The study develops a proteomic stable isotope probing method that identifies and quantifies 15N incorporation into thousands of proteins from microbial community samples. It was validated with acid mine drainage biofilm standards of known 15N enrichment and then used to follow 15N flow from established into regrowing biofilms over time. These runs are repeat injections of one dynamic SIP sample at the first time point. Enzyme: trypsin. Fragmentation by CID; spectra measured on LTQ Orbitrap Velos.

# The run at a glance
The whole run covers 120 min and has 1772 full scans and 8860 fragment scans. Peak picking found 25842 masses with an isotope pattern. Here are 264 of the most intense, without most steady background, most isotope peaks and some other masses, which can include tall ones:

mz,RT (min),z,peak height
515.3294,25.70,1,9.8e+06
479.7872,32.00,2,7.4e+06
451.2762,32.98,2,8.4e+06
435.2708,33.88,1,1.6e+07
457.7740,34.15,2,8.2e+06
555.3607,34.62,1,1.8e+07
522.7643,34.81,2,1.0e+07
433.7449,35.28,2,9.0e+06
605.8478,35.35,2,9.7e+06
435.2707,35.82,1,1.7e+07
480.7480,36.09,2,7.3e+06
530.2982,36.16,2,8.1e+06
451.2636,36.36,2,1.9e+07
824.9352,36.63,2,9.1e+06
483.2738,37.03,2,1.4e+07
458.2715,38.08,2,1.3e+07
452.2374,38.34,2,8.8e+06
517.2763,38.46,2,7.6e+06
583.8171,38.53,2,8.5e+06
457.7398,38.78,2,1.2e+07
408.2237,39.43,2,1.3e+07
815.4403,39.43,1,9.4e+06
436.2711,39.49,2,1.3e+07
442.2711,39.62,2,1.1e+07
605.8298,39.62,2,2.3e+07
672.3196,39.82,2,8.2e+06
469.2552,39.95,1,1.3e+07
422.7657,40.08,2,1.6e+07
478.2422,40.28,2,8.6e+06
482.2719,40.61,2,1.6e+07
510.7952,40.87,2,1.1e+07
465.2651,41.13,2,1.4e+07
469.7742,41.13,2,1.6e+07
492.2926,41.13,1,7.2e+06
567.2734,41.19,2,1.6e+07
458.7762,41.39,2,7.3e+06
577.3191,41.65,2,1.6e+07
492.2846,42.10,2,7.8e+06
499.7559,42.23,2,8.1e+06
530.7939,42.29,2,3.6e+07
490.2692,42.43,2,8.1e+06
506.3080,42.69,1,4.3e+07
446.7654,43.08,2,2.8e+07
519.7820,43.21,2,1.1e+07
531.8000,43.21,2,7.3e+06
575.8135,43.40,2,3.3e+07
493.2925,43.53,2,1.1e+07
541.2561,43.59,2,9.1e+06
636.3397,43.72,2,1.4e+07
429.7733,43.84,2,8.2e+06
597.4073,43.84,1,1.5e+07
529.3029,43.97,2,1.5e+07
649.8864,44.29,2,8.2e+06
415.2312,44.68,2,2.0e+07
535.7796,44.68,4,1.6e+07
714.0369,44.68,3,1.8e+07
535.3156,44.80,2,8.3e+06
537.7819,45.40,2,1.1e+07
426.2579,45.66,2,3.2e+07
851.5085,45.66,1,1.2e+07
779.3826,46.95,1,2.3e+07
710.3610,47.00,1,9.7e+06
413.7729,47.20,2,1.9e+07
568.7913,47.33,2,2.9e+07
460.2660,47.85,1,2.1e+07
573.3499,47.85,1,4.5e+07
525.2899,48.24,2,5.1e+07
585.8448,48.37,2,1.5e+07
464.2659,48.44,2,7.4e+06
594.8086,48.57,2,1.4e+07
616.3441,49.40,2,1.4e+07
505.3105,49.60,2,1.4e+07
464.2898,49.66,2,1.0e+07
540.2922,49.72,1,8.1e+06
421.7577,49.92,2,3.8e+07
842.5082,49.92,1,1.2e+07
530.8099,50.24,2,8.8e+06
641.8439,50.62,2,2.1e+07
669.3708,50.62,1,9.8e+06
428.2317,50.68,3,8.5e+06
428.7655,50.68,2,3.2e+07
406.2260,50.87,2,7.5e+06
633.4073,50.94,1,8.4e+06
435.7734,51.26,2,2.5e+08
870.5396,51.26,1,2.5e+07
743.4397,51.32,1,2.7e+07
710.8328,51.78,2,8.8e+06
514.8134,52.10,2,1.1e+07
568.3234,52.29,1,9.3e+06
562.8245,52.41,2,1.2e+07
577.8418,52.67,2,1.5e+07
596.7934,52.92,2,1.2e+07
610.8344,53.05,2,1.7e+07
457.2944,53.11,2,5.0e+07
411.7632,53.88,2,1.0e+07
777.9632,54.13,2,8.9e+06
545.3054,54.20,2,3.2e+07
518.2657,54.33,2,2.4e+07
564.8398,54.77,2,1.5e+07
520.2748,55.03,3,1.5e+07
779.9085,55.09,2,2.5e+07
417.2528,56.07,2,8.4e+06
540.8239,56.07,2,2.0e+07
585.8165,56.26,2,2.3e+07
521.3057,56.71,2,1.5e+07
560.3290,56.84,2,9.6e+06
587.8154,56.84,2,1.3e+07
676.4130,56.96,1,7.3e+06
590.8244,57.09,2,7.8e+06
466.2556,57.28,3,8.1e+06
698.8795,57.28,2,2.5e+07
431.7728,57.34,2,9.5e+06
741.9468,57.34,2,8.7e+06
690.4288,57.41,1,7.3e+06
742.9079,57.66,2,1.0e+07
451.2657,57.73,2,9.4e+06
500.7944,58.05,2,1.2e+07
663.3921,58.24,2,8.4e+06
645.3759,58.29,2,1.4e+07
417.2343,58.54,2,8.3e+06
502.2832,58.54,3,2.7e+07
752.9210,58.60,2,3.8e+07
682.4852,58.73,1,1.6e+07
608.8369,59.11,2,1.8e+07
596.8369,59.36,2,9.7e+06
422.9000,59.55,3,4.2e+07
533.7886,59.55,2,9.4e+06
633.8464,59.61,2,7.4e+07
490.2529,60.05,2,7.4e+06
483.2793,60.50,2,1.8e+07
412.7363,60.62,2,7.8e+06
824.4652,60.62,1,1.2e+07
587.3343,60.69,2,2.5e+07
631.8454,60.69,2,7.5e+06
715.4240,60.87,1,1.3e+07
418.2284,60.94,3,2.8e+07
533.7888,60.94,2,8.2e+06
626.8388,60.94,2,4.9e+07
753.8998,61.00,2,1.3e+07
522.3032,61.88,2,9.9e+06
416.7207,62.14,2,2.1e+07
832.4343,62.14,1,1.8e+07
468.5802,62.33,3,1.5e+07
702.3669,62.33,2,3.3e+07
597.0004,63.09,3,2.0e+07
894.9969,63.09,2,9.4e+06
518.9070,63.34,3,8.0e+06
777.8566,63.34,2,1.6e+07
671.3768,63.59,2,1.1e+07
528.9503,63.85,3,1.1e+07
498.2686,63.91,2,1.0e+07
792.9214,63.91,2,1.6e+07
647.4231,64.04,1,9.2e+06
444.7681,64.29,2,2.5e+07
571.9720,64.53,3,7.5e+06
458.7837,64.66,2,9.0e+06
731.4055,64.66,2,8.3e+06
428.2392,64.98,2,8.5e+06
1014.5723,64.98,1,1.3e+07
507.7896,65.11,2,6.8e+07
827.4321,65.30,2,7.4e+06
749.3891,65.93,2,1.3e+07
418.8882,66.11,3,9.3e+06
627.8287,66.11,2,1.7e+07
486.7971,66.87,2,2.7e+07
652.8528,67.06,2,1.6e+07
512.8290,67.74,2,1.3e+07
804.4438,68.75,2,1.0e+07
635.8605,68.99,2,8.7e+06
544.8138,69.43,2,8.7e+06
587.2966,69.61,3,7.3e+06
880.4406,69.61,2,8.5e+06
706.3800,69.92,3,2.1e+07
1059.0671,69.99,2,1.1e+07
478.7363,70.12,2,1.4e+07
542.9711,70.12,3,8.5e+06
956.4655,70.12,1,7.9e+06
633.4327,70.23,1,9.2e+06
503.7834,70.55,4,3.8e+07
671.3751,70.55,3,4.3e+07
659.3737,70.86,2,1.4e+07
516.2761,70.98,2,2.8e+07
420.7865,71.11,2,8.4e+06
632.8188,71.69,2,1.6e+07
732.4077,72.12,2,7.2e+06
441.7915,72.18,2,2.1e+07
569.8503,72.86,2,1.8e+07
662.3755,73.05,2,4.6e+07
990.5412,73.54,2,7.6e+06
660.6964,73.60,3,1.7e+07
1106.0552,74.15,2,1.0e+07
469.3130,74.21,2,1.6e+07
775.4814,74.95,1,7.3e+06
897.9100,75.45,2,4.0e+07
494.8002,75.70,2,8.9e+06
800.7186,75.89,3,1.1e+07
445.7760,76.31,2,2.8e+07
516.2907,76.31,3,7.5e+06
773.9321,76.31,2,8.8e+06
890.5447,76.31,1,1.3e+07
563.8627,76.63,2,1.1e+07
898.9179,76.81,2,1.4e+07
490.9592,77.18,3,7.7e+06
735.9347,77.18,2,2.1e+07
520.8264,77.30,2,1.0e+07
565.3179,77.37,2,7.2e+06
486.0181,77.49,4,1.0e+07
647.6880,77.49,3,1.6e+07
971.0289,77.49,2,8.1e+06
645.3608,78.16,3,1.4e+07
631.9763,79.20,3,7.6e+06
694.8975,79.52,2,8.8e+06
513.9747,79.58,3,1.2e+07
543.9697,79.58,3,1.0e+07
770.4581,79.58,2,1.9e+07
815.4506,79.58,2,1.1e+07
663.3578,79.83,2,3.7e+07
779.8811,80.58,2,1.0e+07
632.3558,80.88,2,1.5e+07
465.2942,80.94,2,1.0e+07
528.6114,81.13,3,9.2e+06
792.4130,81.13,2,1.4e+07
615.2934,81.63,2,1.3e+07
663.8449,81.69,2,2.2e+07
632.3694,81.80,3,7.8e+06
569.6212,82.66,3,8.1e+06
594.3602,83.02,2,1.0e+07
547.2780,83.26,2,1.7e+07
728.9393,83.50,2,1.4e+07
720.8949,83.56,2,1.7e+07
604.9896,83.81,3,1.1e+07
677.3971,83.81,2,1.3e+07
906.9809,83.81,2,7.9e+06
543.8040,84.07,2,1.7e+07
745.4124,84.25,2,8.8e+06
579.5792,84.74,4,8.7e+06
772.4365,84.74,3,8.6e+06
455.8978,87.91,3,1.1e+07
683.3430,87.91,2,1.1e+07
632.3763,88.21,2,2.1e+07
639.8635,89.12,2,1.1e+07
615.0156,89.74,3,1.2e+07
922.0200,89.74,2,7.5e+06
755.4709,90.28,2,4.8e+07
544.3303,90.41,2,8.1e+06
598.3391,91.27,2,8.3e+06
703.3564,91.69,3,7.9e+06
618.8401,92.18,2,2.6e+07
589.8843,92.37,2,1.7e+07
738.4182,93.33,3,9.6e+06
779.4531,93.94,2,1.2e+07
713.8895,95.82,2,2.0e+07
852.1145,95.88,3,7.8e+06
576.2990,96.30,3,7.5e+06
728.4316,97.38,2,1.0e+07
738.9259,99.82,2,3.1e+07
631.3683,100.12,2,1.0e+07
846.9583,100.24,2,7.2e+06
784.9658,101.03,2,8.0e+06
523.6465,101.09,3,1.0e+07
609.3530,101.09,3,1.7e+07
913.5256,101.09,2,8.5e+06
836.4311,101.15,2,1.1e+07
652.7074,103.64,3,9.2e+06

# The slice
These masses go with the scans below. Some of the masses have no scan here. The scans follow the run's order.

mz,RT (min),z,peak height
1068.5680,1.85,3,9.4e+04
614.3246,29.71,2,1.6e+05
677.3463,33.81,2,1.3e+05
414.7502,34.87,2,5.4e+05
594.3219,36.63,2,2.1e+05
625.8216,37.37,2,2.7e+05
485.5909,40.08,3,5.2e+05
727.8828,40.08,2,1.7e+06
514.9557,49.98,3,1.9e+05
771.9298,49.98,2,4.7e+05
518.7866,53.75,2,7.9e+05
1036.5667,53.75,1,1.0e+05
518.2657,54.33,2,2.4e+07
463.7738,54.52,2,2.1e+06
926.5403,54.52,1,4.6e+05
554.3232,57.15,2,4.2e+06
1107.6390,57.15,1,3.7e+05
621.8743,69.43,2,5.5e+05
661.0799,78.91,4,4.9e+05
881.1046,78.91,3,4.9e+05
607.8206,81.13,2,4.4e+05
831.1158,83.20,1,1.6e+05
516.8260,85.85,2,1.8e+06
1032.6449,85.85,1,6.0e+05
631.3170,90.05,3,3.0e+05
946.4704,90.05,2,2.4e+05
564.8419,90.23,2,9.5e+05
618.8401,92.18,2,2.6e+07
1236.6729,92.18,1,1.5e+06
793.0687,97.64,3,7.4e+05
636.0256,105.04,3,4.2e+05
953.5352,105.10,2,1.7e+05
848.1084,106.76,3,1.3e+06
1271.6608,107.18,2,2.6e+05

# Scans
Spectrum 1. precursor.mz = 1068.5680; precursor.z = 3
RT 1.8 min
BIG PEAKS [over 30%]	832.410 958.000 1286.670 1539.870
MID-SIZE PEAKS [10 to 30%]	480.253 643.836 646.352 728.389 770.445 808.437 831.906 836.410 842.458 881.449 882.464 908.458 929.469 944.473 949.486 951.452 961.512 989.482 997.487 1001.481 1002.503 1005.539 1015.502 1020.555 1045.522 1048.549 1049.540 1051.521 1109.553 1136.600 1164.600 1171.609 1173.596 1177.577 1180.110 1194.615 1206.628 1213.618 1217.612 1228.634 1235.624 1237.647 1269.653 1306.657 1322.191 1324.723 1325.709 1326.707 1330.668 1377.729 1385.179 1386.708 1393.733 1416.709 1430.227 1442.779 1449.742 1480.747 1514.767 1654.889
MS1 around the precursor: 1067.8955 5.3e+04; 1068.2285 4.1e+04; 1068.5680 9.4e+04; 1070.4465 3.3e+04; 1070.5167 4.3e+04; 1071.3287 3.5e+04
Explained peaks: [(836.410, "y7+"), (951.452, "y8+ +D"), (1393.733, "y12+"), (831.906, "y15++ +PGD"), (881.449, "y16++ +V"), (1194.615, "y21++"), (1539.870, "b15+"), (770.445, "b15++"), (1377.729, "b26++"), (929.469, "y17-NH3++"), (1051.521, "y19-NH3++"), (1386.708, "y26-NH3++"), (961.512, "b19-H2O++"), (832.410, "y15++ iso1")]
Proposed peptide: ILSVSAVGSLREDIVPGDMVVIDQFIDGTR via the M+2 peak (uncertain)

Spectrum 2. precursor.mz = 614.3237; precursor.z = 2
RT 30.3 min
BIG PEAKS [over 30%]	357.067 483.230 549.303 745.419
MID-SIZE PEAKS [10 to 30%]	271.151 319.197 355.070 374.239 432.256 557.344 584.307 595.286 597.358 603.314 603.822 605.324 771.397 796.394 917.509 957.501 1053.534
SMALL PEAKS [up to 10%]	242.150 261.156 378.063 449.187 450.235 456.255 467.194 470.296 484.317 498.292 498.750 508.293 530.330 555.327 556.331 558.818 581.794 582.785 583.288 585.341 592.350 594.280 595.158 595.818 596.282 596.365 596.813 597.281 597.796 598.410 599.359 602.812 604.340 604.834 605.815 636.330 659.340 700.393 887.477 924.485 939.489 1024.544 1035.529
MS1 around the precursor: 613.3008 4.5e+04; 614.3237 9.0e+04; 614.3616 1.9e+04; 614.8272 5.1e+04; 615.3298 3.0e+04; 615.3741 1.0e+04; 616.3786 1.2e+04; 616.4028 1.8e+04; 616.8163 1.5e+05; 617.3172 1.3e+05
Explained peaks: [(432.256, "y3+ +KER"), (745.419, "y6+ +LAE"), (957.501, "y8+ +PD"), (271.151, "b3+ +GGR"), (483.230, "b5+ +PD"), (796.394, "b8+ +LAE"), (924.485, "b9+ +K"), (1053.534, "b10+ +E"), (939.489, "y8-H2O+"), (1035.529, "b10-H2O+"), (605.324, "precursor-H2O++"), (605.815, "precursor-NH3++")]
Proposed peptide: GGRPDLAEKER (uncertain)

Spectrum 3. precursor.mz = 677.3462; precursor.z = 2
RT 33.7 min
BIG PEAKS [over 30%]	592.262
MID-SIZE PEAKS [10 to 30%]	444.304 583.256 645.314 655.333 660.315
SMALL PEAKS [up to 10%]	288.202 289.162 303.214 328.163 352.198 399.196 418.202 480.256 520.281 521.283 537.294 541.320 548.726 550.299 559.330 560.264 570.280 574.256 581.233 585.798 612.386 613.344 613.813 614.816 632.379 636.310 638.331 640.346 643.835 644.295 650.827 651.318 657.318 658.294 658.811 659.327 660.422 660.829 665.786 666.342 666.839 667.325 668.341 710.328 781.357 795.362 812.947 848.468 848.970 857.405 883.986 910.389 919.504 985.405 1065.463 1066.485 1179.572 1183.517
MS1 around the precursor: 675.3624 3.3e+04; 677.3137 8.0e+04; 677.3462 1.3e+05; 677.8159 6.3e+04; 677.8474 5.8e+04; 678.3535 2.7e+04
Explained peaks: [(288.202, "y2+ +LR"), (444.304, "y3+ +R"), (559.330, "y4+ +D"), (570.280, "y9++"), (352.198, "b3+ +TIH"), (480.256, "b4+ +Q"), (795.362, "b7+ +AED"), (910.389, "b8+ +D"), (1066.485, "b9+ +R"), (1179.572, "b10+ +L"), (541.320, "y4-H2O+"), (857.405, "y7-NH3+"), (668.341, "precursor-H2O++")]
Proposed peptide: TIHQAEDDRLR (secure)

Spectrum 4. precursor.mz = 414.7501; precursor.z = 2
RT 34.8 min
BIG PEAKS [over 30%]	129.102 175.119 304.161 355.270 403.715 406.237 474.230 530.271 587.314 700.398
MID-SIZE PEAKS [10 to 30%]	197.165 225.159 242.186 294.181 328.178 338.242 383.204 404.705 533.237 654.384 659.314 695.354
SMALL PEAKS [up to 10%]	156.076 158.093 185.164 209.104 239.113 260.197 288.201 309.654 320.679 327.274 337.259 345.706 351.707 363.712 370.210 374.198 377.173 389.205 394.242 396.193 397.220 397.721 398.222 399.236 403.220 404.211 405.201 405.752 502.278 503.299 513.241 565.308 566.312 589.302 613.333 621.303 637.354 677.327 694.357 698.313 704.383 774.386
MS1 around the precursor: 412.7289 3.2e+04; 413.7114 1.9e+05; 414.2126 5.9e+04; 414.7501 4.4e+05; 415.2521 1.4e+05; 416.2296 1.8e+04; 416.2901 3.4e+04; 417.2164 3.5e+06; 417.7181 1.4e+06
Explained peaks: [(175.119, "y1+ +R"), (474.230, "y4+ +PSD"), (587.314, "y5+ +I"), (700.398, "y6+ +I"), (242.186, "b2+ +KI"), (355.270, "b3+ +I"), (654.384, "b6+ +PSD"), (158.093, "y1-NH3+"), (225.159, "b2-NH3+"), (337.259, "b3-H2O+"), (338.242, "b3-NH3+"), (637.354, "b6-NH3+"), (327.274, "a3+"), (406.237, "precursor-NH3++")]
Proposed peptide: KIIPSDR (probable)

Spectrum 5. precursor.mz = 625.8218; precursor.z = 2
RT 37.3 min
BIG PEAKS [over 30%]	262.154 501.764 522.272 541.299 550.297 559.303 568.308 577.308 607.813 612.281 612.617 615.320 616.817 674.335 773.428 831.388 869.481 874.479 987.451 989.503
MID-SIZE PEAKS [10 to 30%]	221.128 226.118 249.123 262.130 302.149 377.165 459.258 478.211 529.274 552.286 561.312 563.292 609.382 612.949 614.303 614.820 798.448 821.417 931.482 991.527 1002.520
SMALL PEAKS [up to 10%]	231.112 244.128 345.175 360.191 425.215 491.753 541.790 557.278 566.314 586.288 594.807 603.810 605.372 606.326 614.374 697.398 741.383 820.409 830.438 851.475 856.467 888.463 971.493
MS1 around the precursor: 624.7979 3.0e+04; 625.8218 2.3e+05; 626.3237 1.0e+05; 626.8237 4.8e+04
Explained peaks: [(377.165, "y3+ +DKD"), (478.211, "y4+ +T"), (674.335, "y6+ +PV"), (830.438, "y7+ +R"), (931.482, "y8+ +T"), (1002.520, "y9+ +A"), (501.764, "y9++"), (552.286, "y10++ +T"), (249.123, "b2+ +FT"), (577.308, "b5+ +ATR"), (773.428, "b7+ +PV"), (874.479, "b8+ +T"), (989.503, "b9+ +D"), (559.303, "b10++ +K"), (244.128, "y2-H2O+"), (231.112, "b2-H2O+"), (302.149, "b3-H2O+"), (856.467, "b8-H2O+"), (971.493, "b9-H2O+"), (550.297, "b10-H2O++"), (221.128, "a2+"), (616.817, "precursor-H2O++"), (345.175, "int. TDK"), (541.299, "int. PVTDK")]
Proposed peptide: FTATRPVTDKD (secure)

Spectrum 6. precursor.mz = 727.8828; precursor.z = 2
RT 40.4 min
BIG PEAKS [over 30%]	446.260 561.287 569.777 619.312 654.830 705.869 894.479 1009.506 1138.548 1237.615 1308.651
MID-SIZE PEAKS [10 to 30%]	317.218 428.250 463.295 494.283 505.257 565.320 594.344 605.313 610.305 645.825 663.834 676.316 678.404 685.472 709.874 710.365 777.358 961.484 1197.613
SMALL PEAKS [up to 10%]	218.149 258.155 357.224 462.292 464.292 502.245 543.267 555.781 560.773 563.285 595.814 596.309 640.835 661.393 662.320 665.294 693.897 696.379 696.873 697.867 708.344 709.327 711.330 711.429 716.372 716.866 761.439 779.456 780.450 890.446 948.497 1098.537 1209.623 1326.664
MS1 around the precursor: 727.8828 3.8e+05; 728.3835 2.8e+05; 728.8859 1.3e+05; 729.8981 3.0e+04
Explained peaks: [(218.149, "y2+ +AK"), (317.218, "y3+ +V"), (446.260, "y4+ +E"), (561.287, "y5+ +D"), (676.316, "y6+ +D"), (777.358, "y7+ +T"), (890.446, "y8+ +L"), (961.484, "y9+ +A"), (1098.537, "y10+ +H"), (1197.613, "y11+ +V"), (258.155, "b2+ +TR"), (357.224, "b3+ +V"), (494.283, "b4+ +H"), (565.320, "b5+ +A"), (678.404, "b6+ +L"), (779.456, "b7+ +T"), (894.479, "b8+ +D"), (1009.506, "b9+ +D"), (505.257, "b9++"), (1138.548, "b10+ +E"), (569.777, "b10++"), (1237.615, "b11+ +V"), (619.312, "b11++"), (1308.651, "b12+ +A"), (654.830, "b12++"), (428.250, "y4-H2O+"), (761.439, "b7-H2O+"), (560.773, "b10-H2O++"), (610.305, "b11-H2O++"), (645.825, "b12-H2O++"), (1209.623, "a11+")]
Proposed peptide: TRVHALTDDEVAK (secure)

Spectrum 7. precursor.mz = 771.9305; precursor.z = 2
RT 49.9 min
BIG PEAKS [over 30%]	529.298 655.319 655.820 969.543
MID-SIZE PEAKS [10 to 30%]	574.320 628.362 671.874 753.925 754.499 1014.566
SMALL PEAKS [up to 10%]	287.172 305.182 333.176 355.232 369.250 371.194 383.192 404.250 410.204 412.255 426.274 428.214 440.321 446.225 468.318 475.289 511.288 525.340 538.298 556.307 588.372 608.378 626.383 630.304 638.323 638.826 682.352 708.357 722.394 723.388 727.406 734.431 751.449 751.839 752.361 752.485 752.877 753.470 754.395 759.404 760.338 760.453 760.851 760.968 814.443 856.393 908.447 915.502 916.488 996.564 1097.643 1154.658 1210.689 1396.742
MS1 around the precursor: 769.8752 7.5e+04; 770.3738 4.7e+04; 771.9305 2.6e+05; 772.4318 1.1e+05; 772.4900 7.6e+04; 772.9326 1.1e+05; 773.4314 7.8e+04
Explained peaks: [(333.176, "y3+ +GQ(deam)K"), (529.298, "y5+ +PV"), (628.362, "y6+ +V"), (759.404, "y7+ +M"), (969.543, "y9+ +PI"), (1097.643, "y10+ +K"), (1154.658, "y11+ +G"), (671.874, "y13++ +ST"), (722.394, "y14++ +T"), (446.225, "b5+"), (574.320, "b6+ +K"), (915.502, "b9+ +PIM"), (1014.566, "b10+ +V"), (556.307, "b11++ +P"), (1210.689, "b12+ +V"), (1396.742, "b14+ +GQ(deam)"), (371.194, "b4-H2O+"), (428.214, "b5-H2O+"), (996.564, "b10-H2O+"), (287.172, "int. TGK"), (383.192, "int. PVGQ(deam)")]
Proposed peptide: VTSTGKPIMVPVGQ(deam)K (secure)

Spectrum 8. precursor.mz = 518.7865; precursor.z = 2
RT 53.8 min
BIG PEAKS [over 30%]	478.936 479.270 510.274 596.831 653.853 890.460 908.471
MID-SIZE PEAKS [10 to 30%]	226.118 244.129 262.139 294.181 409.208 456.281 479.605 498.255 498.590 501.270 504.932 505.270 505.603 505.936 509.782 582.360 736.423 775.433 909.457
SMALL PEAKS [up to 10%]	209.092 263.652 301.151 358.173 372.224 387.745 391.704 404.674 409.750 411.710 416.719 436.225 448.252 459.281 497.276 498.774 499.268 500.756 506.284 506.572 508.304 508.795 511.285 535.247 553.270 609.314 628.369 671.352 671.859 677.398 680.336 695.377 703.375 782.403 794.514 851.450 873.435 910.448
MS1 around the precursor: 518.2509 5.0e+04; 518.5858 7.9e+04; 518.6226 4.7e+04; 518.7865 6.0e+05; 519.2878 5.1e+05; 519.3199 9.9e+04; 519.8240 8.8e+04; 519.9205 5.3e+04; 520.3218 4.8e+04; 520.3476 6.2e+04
Explained peaks: [(262.139, "y2+ +DK"), (409.208, "y3+ +F"), (736.423, "y6+ +TIL"), (851.450, "y7+ +D"), (908.471, "y8+ +G"), (301.151, "b3+ +KGD"), (628.369, "b6+ +TIL"), (775.433, "b7+ +F"), (890.460, "b8+ +D"), (244.129, "y2-H2O+"), (505.270, "y4-NH3+"), (497.276, "b5-H2O+"), (498.255, "b5-NH3+"), (873.435, "b8-NH3+"), (509.782, "precursor-H2O++"), (510.274, "precursor-NH3++")]
Proposed peptide: KGDTILFDK (secure)

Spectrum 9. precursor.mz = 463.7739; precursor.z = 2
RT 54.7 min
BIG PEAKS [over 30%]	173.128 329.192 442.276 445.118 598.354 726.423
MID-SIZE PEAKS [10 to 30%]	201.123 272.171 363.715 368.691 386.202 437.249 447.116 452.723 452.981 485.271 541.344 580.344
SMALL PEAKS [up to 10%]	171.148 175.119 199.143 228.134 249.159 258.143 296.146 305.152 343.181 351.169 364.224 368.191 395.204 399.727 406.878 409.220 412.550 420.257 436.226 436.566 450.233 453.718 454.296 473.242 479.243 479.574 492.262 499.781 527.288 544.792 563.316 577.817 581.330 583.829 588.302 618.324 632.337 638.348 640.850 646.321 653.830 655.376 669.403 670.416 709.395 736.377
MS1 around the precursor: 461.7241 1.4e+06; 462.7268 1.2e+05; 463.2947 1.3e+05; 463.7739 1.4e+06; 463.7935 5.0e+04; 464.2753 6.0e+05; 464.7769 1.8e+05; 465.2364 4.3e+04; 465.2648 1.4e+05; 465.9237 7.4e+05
Explained peaks: [(175.119, "y1+ +R"), (272.171, "y2+ +P"), (329.192, "y3+ +G"), (442.276, "y4+ +L"), (541.344, "y5+ +V"), (669.403, "y6+ +Q"), (726.423, "y7+ +G"), (363.715, "y7++"), (420.257, "y8++ +L"), (201.123, "b2+ +SL"), (258.143, "b3+ +G"), (386.202, "b4+ +Q"), (485.271, "b5+ +V"), (598.354, "b6+ +L"), (655.376, "b7+ +G"), (709.395, "y7-NH3+"), (368.191, "b4-H2O+"), (580.344, "b6-H2O+"), (581.330, "b6-NH3+"), (638.348, "b7-NH3+"), (173.128, "a2+"), (228.134, "int. QV")]
Proposed peptide: SLGQVLGPR (secure)

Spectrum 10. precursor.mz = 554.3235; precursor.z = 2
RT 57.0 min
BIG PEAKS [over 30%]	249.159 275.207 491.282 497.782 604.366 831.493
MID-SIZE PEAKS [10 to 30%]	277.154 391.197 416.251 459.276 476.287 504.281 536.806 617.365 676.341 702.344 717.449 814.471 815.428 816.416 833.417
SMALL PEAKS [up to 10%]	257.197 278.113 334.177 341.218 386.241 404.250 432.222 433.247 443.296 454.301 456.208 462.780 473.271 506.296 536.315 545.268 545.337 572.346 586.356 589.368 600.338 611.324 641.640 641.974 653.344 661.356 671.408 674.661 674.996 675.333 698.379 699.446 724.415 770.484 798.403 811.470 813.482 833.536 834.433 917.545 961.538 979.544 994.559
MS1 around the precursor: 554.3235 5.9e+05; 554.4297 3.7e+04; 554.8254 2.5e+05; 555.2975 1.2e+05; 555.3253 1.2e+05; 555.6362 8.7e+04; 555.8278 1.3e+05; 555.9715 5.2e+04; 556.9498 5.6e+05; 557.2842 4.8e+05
Explained peaks: [(275.207, "y2+ +KK"), (404.250, "y3+ +E"), (491.282, "y4+ +S"), (604.366, "y5+ +L"), (717.449, "y6+ +L"), (831.493, "y7+ +N"), (416.251, "y7++"), (994.559, "y8+ +Y"), (497.782, "y8++"), (277.154, "b2+ +LY"), (391.197, "b3+ +N"), (504.281, "b4+ +L"), (617.365, "b5+ +L"), (961.538, "b8+ +SEK"), (257.197, "y2-H2O+"), (386.241, "y3-H2O+"), (473.271, "y4-H2O+"), (586.356, "y5-H2O+"), (699.446, "y6-H2O+"), (813.482, "y7-H2O+"), (814.471, "y7-NH3+"), (600.338, "b5-NH3+"), (815.428, "b7-H2O+"), (816.416, "b7-NH3+"), (249.159, "a2+"), (476.287, "a4+"), (589.368, "a5+"), (278.113, "int. YN"), (341.218, "int. NLL")]
Proposed peptide: LYNLLSEKK (secure)

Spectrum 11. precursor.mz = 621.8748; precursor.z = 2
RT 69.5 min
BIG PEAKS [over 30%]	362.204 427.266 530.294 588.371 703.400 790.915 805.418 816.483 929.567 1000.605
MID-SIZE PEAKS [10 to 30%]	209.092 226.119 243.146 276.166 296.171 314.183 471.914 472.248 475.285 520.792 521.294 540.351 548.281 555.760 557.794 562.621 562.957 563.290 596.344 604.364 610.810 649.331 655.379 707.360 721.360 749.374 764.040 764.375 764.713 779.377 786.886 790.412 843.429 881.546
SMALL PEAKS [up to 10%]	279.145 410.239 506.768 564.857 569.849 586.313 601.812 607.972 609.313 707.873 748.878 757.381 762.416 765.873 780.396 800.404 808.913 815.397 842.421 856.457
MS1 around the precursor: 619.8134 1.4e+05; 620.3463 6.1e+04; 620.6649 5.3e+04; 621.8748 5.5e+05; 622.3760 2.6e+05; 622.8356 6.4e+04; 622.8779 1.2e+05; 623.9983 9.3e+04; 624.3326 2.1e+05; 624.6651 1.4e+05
Explained peaks: [(362.204, "y3+ +SQK"), (475.285, "y4+ +I"), (588.371, "y5+ +L"), (703.400, "y6+ +D"), (816.483, "y7+ +L"), (929.567, "y8+ +I"), (1000.605, "y9+ +A"), (564.857, "y10++ +K"), (243.146, "b2+ +NK"), (314.183, "b3+ +A"), (427.266, "b4+ +I"), (540.351, "b5+ +L"), (655.379, "b6+ +D"), (881.546, "b8+ +LI"), (226.119, "b2-NH3+"), (296.171, "b3-H2O+"), (410.239, "b4-NH3+")]
Proposed peptide: NKAILDLISQK (secure)

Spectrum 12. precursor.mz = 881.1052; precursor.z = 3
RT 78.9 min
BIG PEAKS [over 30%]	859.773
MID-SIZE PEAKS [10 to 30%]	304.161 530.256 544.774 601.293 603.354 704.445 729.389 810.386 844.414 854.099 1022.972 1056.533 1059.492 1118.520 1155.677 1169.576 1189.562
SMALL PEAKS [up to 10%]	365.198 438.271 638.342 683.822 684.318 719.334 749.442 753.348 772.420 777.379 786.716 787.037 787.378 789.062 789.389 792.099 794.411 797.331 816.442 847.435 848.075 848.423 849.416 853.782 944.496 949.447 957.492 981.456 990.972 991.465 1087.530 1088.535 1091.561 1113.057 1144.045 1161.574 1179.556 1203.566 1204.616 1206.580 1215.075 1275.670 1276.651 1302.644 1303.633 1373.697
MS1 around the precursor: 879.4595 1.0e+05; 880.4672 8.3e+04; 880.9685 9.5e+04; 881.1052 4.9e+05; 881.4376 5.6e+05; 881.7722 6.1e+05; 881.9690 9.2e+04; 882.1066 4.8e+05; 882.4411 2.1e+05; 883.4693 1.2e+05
Explained peaks: [(304.161, "y2+ +ER"), (530.256, "y4+ +PE"), (601.293, "y5+ +A"), (729.389, "y6+ +K"), (365.198, "y6++"), (844.414, "y7+ +D"), (957.492, "y8+ +I"), (1088.535, "y9+ +M"), (544.774, "y9++"), (1203.566, "y10+ +D"), (683.822, "y11++ +Y"), (719.334, "y12++ +A"), (849.416, "y14++ +FL"), (949.447, "y16++ +AE"), (1022.972, "y17++ +M(ox)"), (1144.045, "y19++ +NK"), (1179.556, "y20++ +A"), (1215.075, "y21++ +A"), (810.386, "y21+++"), (848.075, "y22+++ +L"), (944.496, "b9+"), (1091.561, "b10+ +F"), (1275.670, "b12+ +LA"), (638.342, "b12++"), (777.379, "b14++ +YD"), (1056.533, "b19++"), (1169.576, "b21++ +PE"), (990.972, "y17-CH4SO++"), (1206.580, "y21-NH3++"), (859.773, "precursor-CH4SO+++"), (684.318, "y11++ iso1")]
Proposed peptide: VLAANKM(ox)AEFLAYDMIDKAPEER (secure)

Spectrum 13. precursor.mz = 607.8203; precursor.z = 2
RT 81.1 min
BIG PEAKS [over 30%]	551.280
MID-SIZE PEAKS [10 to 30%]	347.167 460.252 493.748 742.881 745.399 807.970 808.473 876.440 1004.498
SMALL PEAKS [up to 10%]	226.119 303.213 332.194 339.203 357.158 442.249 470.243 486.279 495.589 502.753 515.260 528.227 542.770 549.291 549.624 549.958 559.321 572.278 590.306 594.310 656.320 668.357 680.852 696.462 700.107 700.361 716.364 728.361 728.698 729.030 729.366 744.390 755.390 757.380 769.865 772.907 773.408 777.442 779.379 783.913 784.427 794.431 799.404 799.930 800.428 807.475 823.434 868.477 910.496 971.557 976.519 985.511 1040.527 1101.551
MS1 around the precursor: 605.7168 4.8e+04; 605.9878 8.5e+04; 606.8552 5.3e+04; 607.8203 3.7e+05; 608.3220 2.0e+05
Explained peaks: [(347.167, "y3+ +GDR"), (460.252, "y4+ +L"), (559.321, "y5+ +V"), (745.399, "y6+ +W"), (876.440, "y7+ +M"), (1004.498, "y8+ +Q"), (502.753, "y8++"), (1101.551, "y9+ +P"), (551.280, "y9++"), (339.203, "b3+ +IPQ"), (470.243, "b4+ +M"), (656.320, "b5+ +W"), (755.390, "b6+ +V"), (868.477, "b7+ +L"), (1040.527, "b9+ +GD"), (493.748, "y8-H2O++"), (542.770, "y9-NH3++"), (442.249, "a4+"), (226.119, "int. PQ"), (357.158, "int. PQM")]
Proposed peptide: IPQMWVLGDR (secure)

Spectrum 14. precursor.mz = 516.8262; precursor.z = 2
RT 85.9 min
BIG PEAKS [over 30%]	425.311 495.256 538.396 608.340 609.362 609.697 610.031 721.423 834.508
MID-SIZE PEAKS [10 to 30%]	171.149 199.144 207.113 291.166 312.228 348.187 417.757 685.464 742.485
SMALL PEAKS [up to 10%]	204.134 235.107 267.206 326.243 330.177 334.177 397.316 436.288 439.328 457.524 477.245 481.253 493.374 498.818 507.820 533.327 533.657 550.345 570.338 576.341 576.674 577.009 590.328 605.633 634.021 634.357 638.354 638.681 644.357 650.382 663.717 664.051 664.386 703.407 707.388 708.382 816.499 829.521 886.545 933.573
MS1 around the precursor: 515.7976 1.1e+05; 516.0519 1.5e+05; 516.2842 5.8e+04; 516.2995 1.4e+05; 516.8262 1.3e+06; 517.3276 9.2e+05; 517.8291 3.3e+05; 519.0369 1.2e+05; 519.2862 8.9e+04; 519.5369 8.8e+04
Explained peaks: [(204.134, "y2+ +GK"), (291.166, "y3+ +S"), (348.187, "y4+ +G"), (495.256, "y5+ +F"), (608.340, "y6+ +L"), (721.423, "y7+ +L"), (834.508, "y8+ +L"), (417.757, "y8++"), (933.573, "y9+ +V"), (199.144, "b2+ +VV"), (312.228, "b3+ +L"), (425.311, "b4+ +L"), (538.396, "b5+ +L"), (685.464, "b6+ +F"), (742.485, "b7+ +G"), (829.521, "b8+ +S"), (886.545, "b9+ +G"), (330.177, "y4-H2O+"), (477.245, "y5-H2O+"), (590.328, "y6-H2O+"), (703.407, "y7-H2O+"), (816.499, "y8-H2O+"), (171.149, "a2+"), (397.316, "a4+"), (507.820, "precursor-H2O++"), (326.243, "int. VLL"), (439.328, "int. VLLL")]
Proposed peptide: VVLLLFGSGK (secure)

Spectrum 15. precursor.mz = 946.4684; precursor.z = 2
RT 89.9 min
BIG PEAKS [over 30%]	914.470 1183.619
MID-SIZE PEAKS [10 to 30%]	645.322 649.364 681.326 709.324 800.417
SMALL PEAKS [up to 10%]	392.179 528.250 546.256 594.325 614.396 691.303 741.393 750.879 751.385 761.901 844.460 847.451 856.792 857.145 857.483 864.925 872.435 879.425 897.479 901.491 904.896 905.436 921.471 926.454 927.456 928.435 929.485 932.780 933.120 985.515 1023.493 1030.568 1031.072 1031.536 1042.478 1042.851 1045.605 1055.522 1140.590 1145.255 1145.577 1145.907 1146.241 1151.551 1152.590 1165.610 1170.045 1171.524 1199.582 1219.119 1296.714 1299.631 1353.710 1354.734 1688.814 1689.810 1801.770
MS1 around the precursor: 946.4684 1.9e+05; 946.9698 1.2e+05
Explained peaks: [(594.325, "y5+"), (741.393, "y6+ +F"), (872.435, "y7+ +M"), (985.515, "y8+ +L"), (1183.619, "y10+ +PT"), (1296.714, "y11+ +I"), (1353.710, "y12+ +G"), (750.879, "y13++ +M(ox)"), (800.417, "y14++ +V"), (864.925, "y15++ +Q(deam)"), (392.179, "b3+ +YQ(deam)V"), (709.324, "b6+ +M(ox)GI"), (1151.551, "b10+"), (1688.814, "b14+"), (1165.610, "y10-H2O+"), (645.322, "b6-CH4SO+"), (691.303, "b6-H2O+"), (681.326, "a6+"), (914.470, "precursor-CH4SO++"), (751.385, "y13++ iso1"), (1689.810, "b14+ iso1")]
Proposed peptide: YQ(deam)VM(ox)GIPTLMFFKDGK (secure)

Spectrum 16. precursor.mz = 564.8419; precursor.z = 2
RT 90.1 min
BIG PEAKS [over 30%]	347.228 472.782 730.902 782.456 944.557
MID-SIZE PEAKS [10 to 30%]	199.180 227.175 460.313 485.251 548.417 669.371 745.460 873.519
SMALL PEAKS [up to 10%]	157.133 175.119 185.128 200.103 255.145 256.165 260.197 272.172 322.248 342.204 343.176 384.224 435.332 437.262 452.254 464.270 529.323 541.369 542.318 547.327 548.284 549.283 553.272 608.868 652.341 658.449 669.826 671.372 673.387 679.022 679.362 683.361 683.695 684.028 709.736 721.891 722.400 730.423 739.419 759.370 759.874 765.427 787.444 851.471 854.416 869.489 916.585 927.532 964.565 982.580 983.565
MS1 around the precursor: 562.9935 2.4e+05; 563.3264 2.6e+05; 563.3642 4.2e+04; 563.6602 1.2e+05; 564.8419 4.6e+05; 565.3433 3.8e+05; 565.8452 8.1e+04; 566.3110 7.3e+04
Explained peaks: [(260.197, "y2+ +LK"), (347.228, "y3+ +S"), (460.313, "y4+ +L"), (745.460, "y6+ +WV"), (873.519, "y7+ +Q"), (437.262, "y7++"), (944.557, "y8+ +A"), (472.782, "y8++"), (529.323, "y9++ +I"), (185.128, "b2+ +AI"), (256.165, "b3+ +A"), (384.224, "b4+ +Q"), (669.371, "b6+ +WV"), (782.456, "b7+ +L"), (869.489, "b8+ +S"), (982.580, "b9+ +L"), (541.369, "y5-H2O+"), (927.532, "y8-NH3+"), (464.270, "y8-NH3++"), (553.272, "b5-NH3+"), (652.341, "b6-NH3+"), (765.427, "b7-NH3+"), (851.471, "b8-H2O+"), (964.565, "b9-H2O+"), (157.133, "a2+"), (200.103, "int. AQ"), (485.251, "int. AQWV")]
Proposed peptide: AIAQWVLSLK (secure)

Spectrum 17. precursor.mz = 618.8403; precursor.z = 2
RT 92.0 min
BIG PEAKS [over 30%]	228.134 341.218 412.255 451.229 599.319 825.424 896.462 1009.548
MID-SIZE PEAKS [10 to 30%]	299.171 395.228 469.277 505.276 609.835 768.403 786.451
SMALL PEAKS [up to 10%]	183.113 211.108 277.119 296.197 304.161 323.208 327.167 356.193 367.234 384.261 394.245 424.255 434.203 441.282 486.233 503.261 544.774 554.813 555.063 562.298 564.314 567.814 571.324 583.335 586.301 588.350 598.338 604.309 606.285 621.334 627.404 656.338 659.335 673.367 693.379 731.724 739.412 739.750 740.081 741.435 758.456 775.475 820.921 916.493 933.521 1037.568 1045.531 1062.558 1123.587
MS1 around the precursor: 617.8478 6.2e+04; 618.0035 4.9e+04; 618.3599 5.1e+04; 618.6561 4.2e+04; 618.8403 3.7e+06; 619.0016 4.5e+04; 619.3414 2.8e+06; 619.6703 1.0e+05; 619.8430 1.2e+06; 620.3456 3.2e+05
Explained peaks: [(304.161, "y2+ +ER"), (451.229, "y3+ +F"), (564.314, "y4+ +I"), (621.334, "y5+ +G"), (768.403, "y6+ +F"), (825.424, "y7+ +G"), (896.462, "y8+ +A"), (1009.548, "y9+ +L"), (505.276, "y9++"), (1123.587, "y10+ +N"), (562.298, "y10++"), (228.134, "b2+ +IN"), (341.218, "b3+ +L"), (412.255, "b4+ +A"), (469.277, "b5+ +G"), (673.367, "b7+ +FG"), (786.451, "b8+ +I"), (933.521, "b9+ +F"), (1062.558, "b10+ +E"), (434.203, "y3-NH3+"), (604.309, "y5-NH3+"), (211.108, "b2-NH3+"), (323.208, "b3-H2O+"), (394.245, "b4-H2O+"), (395.228, "b4-NH3+"), (598.338, "b6-H2O+"), (599.319, "b6-NH3+"), (656.338, "b7-NH3+"), (916.493, "b9-NH3+"), (1045.531, "b10-NH3+"), (384.261, "a4+"), (441.282, "a5+"), (758.456, "a8+"), (609.835, "precursor-H2O++"), (277.119, "int. FE"), (299.171, "int. NLA"), (356.193, "int. NLAG")]
Proposed peptide: INLAGFGIFER (secure)

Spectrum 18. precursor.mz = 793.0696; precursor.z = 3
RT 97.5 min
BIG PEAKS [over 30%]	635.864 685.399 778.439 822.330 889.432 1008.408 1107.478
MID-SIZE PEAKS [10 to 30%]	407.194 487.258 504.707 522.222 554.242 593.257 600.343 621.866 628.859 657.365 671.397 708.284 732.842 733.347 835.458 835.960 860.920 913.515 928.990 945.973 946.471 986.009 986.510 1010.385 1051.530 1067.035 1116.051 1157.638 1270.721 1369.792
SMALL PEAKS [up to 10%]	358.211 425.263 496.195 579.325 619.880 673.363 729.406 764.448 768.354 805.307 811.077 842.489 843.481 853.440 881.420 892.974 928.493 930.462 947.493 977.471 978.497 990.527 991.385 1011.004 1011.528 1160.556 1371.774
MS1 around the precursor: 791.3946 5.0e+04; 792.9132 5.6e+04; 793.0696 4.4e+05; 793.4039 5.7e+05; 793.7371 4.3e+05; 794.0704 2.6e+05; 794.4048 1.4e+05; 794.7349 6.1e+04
Explained peaks: [(407.194, "y3+ +MEK"), (522.222, "y4+ +D"), (593.257, "y5+ +A"), (708.284, "y6+ +D"), (822.330, "y7+ +N"), (1008.408, "y8+ +W"), (504.707, "y8++"), (1107.478, "y9+ +V"), (554.242, "y9++"), (732.842, "y12++ +PFI"), (860.920, "y15++ +GKA"), (889.432, "y16++ +G"), (945.973, "y17++ +L"), (1067.035, "y19++ +LE"), (358.211, "b3+ +LML"), (487.258, "b4+ +E"), (600.343, "b5+ +L"), (657.365, "b6+ +G"), (913.515, "b9+ +GKA"), (1157.638, "b11+ +PF"), (579.325, "b11++"), (1270.721, "b12+ +I"), (635.864, "b12++"), (1369.792, "b13+ +V"), (685.399, "b13++"), (778.439, "b14++ +W"), (835.458, "b15++ +N"), (892.974, "b16++ +D"), (928.493, "b17++ +A"), (986.009, "b18++ +D"), (1051.530, "b19++ +M"), (1116.051, "b20++ +E"), (805.307, "y7-NH3+"), (991.385, "y8-NH3+"), (496.195, "y8-NH3++"), (733.347, "y12++ iso1"), (835.960, "b15++ iso1"), (928.990, "b17++ iso1"), (946.471, "y17++ iso1"), (986.510, "b18++ iso1")]
Proposed peptide: LMLELGGKAPFIVWNDADMEK (secure)

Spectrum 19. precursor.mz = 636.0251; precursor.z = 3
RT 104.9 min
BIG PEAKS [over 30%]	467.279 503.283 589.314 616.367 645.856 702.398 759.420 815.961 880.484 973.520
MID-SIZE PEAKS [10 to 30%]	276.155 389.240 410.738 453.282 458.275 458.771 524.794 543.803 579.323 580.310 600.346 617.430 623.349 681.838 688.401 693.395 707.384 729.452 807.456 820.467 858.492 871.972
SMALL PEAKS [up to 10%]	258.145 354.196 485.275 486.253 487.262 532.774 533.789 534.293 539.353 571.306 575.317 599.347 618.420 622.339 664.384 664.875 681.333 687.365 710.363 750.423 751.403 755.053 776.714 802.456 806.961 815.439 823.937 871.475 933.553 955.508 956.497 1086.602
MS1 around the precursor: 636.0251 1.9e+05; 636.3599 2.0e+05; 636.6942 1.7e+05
Explained peaks: [(276.155, "y2+ +EK"), (389.240, "y3+ +L"), (503.283, "y4+ +N"), (616.367, "y5+ +I"), (729.452, "y6+ +L"), (858.492, "y7+ +E"), (973.520, "y8+ +D"), (487.262, "y8++"), (1086.602, "y9+ +L"), (543.803, "y9++"), (600.346, "y10++ +I"), (579.323, "b5+"), (707.384, "b6+ +Q"), (354.196, "b6++"), (820.467, "b7+ +I"), (410.738, "b7++"), (933.553, "b8+ +L"), (467.279, "b8++"), (524.794, "b9++ +D"), (589.314, "b10++ +E"), (645.856, "b11++ +L"), (702.398, "b12++ +I"), (759.420, "b13++ +N"), (815.961, "b14++ +L"), (880.484, "b15++ +E"), (258.145, "y2-H2O+"), (485.275, "y4-H2O+"), (486.253, "y4-NH3+"), (955.508, "y8-H2O+"), (956.497, "y8-NH3+"), (802.456, "b7-H2O+"), (458.275, "b8-H2O++"), (458.771, "b8-NH3++"), (580.310, "b10-H2O++"), (693.395, "b12-H2O++"), (806.961, "b14-H2O++"), (807.456, "b14-NH3++"), (871.475, "b15-H2O++"), (871.972, "b15-NH3++")]
Proposed peptide: LHNTIQILDELINLEK (secure)

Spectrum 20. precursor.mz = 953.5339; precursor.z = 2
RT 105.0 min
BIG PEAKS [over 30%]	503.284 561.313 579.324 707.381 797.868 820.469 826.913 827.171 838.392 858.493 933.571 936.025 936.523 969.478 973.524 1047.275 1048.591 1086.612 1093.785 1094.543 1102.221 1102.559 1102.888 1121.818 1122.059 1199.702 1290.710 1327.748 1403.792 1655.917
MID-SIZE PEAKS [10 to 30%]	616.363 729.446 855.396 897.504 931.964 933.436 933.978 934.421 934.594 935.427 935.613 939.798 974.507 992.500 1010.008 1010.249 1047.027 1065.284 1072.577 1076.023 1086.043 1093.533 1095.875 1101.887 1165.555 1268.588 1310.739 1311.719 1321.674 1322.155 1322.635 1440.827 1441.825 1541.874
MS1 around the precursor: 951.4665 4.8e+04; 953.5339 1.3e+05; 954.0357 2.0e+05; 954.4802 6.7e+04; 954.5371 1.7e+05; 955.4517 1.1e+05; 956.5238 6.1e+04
The same neutral mass as scan 19, at another charge and at about the same time. Recurring here: that scan's b6+, b7+, y4+, y5+, y6+, y7+, y8+ and y9+.
Explained peaks: [(503.284, "y4+"), (616.363, "y5+ +I"), (729.446, "y6+ +L"), (858.493, "y7+ +E"), (973.524, "y8+ +D"), (1086.612, "y9+ +L"), (1199.702, "y10+ +I"), (1327.748, "y11+ +Q"), (1440.827, "y12+ +I"), (1541.874, "y13+ +T"), (1655.917, "y14+ +N"), (579.324, "b5+"), (707.381, "b6+ +Q"), (820.469, "b7+ +I"), (1048.591, "b9+ +LD"), (1290.710, "b11+ +EL"), (1403.792, "b12+ +I"), (1310.739, "y11-NH3+"), (561.313, "b5-H2O+"), (1441.825, "y12+ iso1")]
Proposed peptide: LHNTIQILDELINLEK (secure)

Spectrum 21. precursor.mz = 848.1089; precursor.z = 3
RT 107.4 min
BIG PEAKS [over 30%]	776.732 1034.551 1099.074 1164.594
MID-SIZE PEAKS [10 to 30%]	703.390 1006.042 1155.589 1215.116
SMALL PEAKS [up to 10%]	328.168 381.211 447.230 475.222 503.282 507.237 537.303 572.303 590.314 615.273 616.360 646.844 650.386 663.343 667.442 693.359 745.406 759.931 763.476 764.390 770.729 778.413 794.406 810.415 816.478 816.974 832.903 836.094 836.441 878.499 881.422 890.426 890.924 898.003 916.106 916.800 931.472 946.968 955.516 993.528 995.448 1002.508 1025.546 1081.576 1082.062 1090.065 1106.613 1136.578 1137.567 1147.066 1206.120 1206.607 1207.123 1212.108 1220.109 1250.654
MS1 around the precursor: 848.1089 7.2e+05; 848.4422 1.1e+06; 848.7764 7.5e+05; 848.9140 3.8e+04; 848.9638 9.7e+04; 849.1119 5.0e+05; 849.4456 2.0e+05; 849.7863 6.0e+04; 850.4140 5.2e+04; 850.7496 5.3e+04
Explained peaks: [(381.211, "y3+ +FSK"), (537.303, "y5+ +GV"), (650.386, "y6+ +L"), (763.476, "y7+ +I"), (878.499, "y8+ +D"), (1136.578, "y10+ +EE"), (646.844, "y11++ +R"), (703.390, "y12++ +L"), (759.931, "y13++ +I"), (816.478, "y14++ +L"), (898.003, "y15++ +Y"), (955.516, "y16++ +D"), (1006.042, "y17++ +T"), (1034.551, "y18++ +G"), (1099.074, "y19++ +E"), (1164.594, "y20++ +M"), (776.732, "y20+++"), (1215.116, "y21++ +T"), (810.415, "y21+++"), (475.222, "b4+"), (890.426, "b15++"), (946.968, "b16++ +I"), (1025.546, "y18-H2O++"), (1090.065, "y19-H2O++"), (1155.589, "y20-H2O++"), (1206.120, "y21-H2O++"), (1206.607, "y21-NH3++"), (328.168, "b3-H2O+"), (881.422, "b15-H2O++"), (447.230, "a4+"), (816.974, "y14++ iso1"), (890.924, "b15++ iso1")]
Proposed peptide: ITMEGTDYLILREEDILGVFSK (secure)

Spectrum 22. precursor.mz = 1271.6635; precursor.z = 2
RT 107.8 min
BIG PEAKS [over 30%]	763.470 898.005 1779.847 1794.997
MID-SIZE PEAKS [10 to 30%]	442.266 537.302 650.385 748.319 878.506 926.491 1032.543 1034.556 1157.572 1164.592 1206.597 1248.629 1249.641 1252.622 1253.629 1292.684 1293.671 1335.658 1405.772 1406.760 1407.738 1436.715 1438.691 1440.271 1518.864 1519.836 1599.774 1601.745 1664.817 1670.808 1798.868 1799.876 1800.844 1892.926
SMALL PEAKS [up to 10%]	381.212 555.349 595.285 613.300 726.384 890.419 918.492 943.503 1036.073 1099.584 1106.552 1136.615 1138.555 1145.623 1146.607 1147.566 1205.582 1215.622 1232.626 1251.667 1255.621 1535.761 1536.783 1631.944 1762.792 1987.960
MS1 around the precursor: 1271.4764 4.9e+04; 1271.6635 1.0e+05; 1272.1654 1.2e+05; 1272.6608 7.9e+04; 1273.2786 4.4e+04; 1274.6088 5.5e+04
Same neutral mass as scan 21, at another charge and at about the same time. Recurring here: that scan's y3+, y5+, y6+, y7+, y8+, y15++, y18++ and y20++.
Explained peaks: [(381.212, "y3+ +FSK"), (537.302, "y5+ +GV"), (650.385, "y6+ +L"), (763.470, "y7+ +I"), (878.506, "y8+ +D"), (1292.684, "y11+ +REE"), (1405.772, "y12+ +L"), (1518.864, "y13+ +I"), (1631.944, "y14+ +L"), (1794.997, "y15+ +Y"), (898.005, "y15++"), (1034.556, "y18++ +GTD"), (1164.592, "y20++ +ME"), (748.319, "b7+"), (1535.761, "b13+"), (1664.817, "b14+ +E"), (1779.847, "b15+ +D"), (890.419, "b15++"), (1892.926, "b16+ +I"), (1206.597, "y21-NH3++"), (1232.626, "b11-H2O+")]
Proposed peptide: ITMEGTDYLILREEDILGVFSK (secure)

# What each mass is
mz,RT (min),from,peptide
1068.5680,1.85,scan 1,ILSVSAVGSLREDIVPGDMVVIDQFIDGTR via the M+2 peak (uncertain)
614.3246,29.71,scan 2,GGRPDLAEKER (uncertain)
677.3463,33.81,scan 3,TIHQAEDDRLR
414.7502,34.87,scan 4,KIIPSDR
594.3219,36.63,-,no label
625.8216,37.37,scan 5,FTATRPVTDKD
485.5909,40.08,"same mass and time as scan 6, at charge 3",TRVHALTDDEVAK
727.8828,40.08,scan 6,TRVHALTDDEVAK
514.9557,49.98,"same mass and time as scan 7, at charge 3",VTSTGKPIMVPVGQ(deam)K
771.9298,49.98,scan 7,VTSTGKPIMVPVGQ(deam)K
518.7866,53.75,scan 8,KGDTILFDK
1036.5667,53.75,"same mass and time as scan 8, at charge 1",KGDTILFDK
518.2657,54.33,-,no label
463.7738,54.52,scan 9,SLGQVLGPR
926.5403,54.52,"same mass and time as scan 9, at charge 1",SLGQVLGPR
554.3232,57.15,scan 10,LYNLLSEKK
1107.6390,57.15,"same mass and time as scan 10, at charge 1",LYNLLSEKK
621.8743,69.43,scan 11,NKAILDLISQK
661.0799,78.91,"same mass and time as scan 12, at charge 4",VLAANKM(ox)AEFLAYDMIDKAPEER
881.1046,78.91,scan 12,VLAANKM(ox)AEFLAYDMIDKAPEER
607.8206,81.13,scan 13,IPQMWVLGDR
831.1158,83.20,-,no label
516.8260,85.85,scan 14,VVLLLFGSGK
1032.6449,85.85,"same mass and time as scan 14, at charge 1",VVLLLFGSGK
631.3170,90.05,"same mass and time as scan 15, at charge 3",YQ(deam)VM(ox)GIPTLMFFKDGK
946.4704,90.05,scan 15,YQ(deam)VM(ox)GIPTLMFFKDGK
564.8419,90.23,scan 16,AIAQWVLSLK
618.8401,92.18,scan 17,INLAGFGIFER
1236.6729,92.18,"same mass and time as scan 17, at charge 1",INLAGFGIFER
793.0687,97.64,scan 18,LMLELGGKAPFIVWNDADMEK
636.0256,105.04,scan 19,LHNTIQILDELINLEK
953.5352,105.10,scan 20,LHNTIQILDELINLEK
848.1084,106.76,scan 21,ITMEGTDYLILREEDILGVFSK
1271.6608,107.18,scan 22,ITMEGTDYLILREEDILGVFSK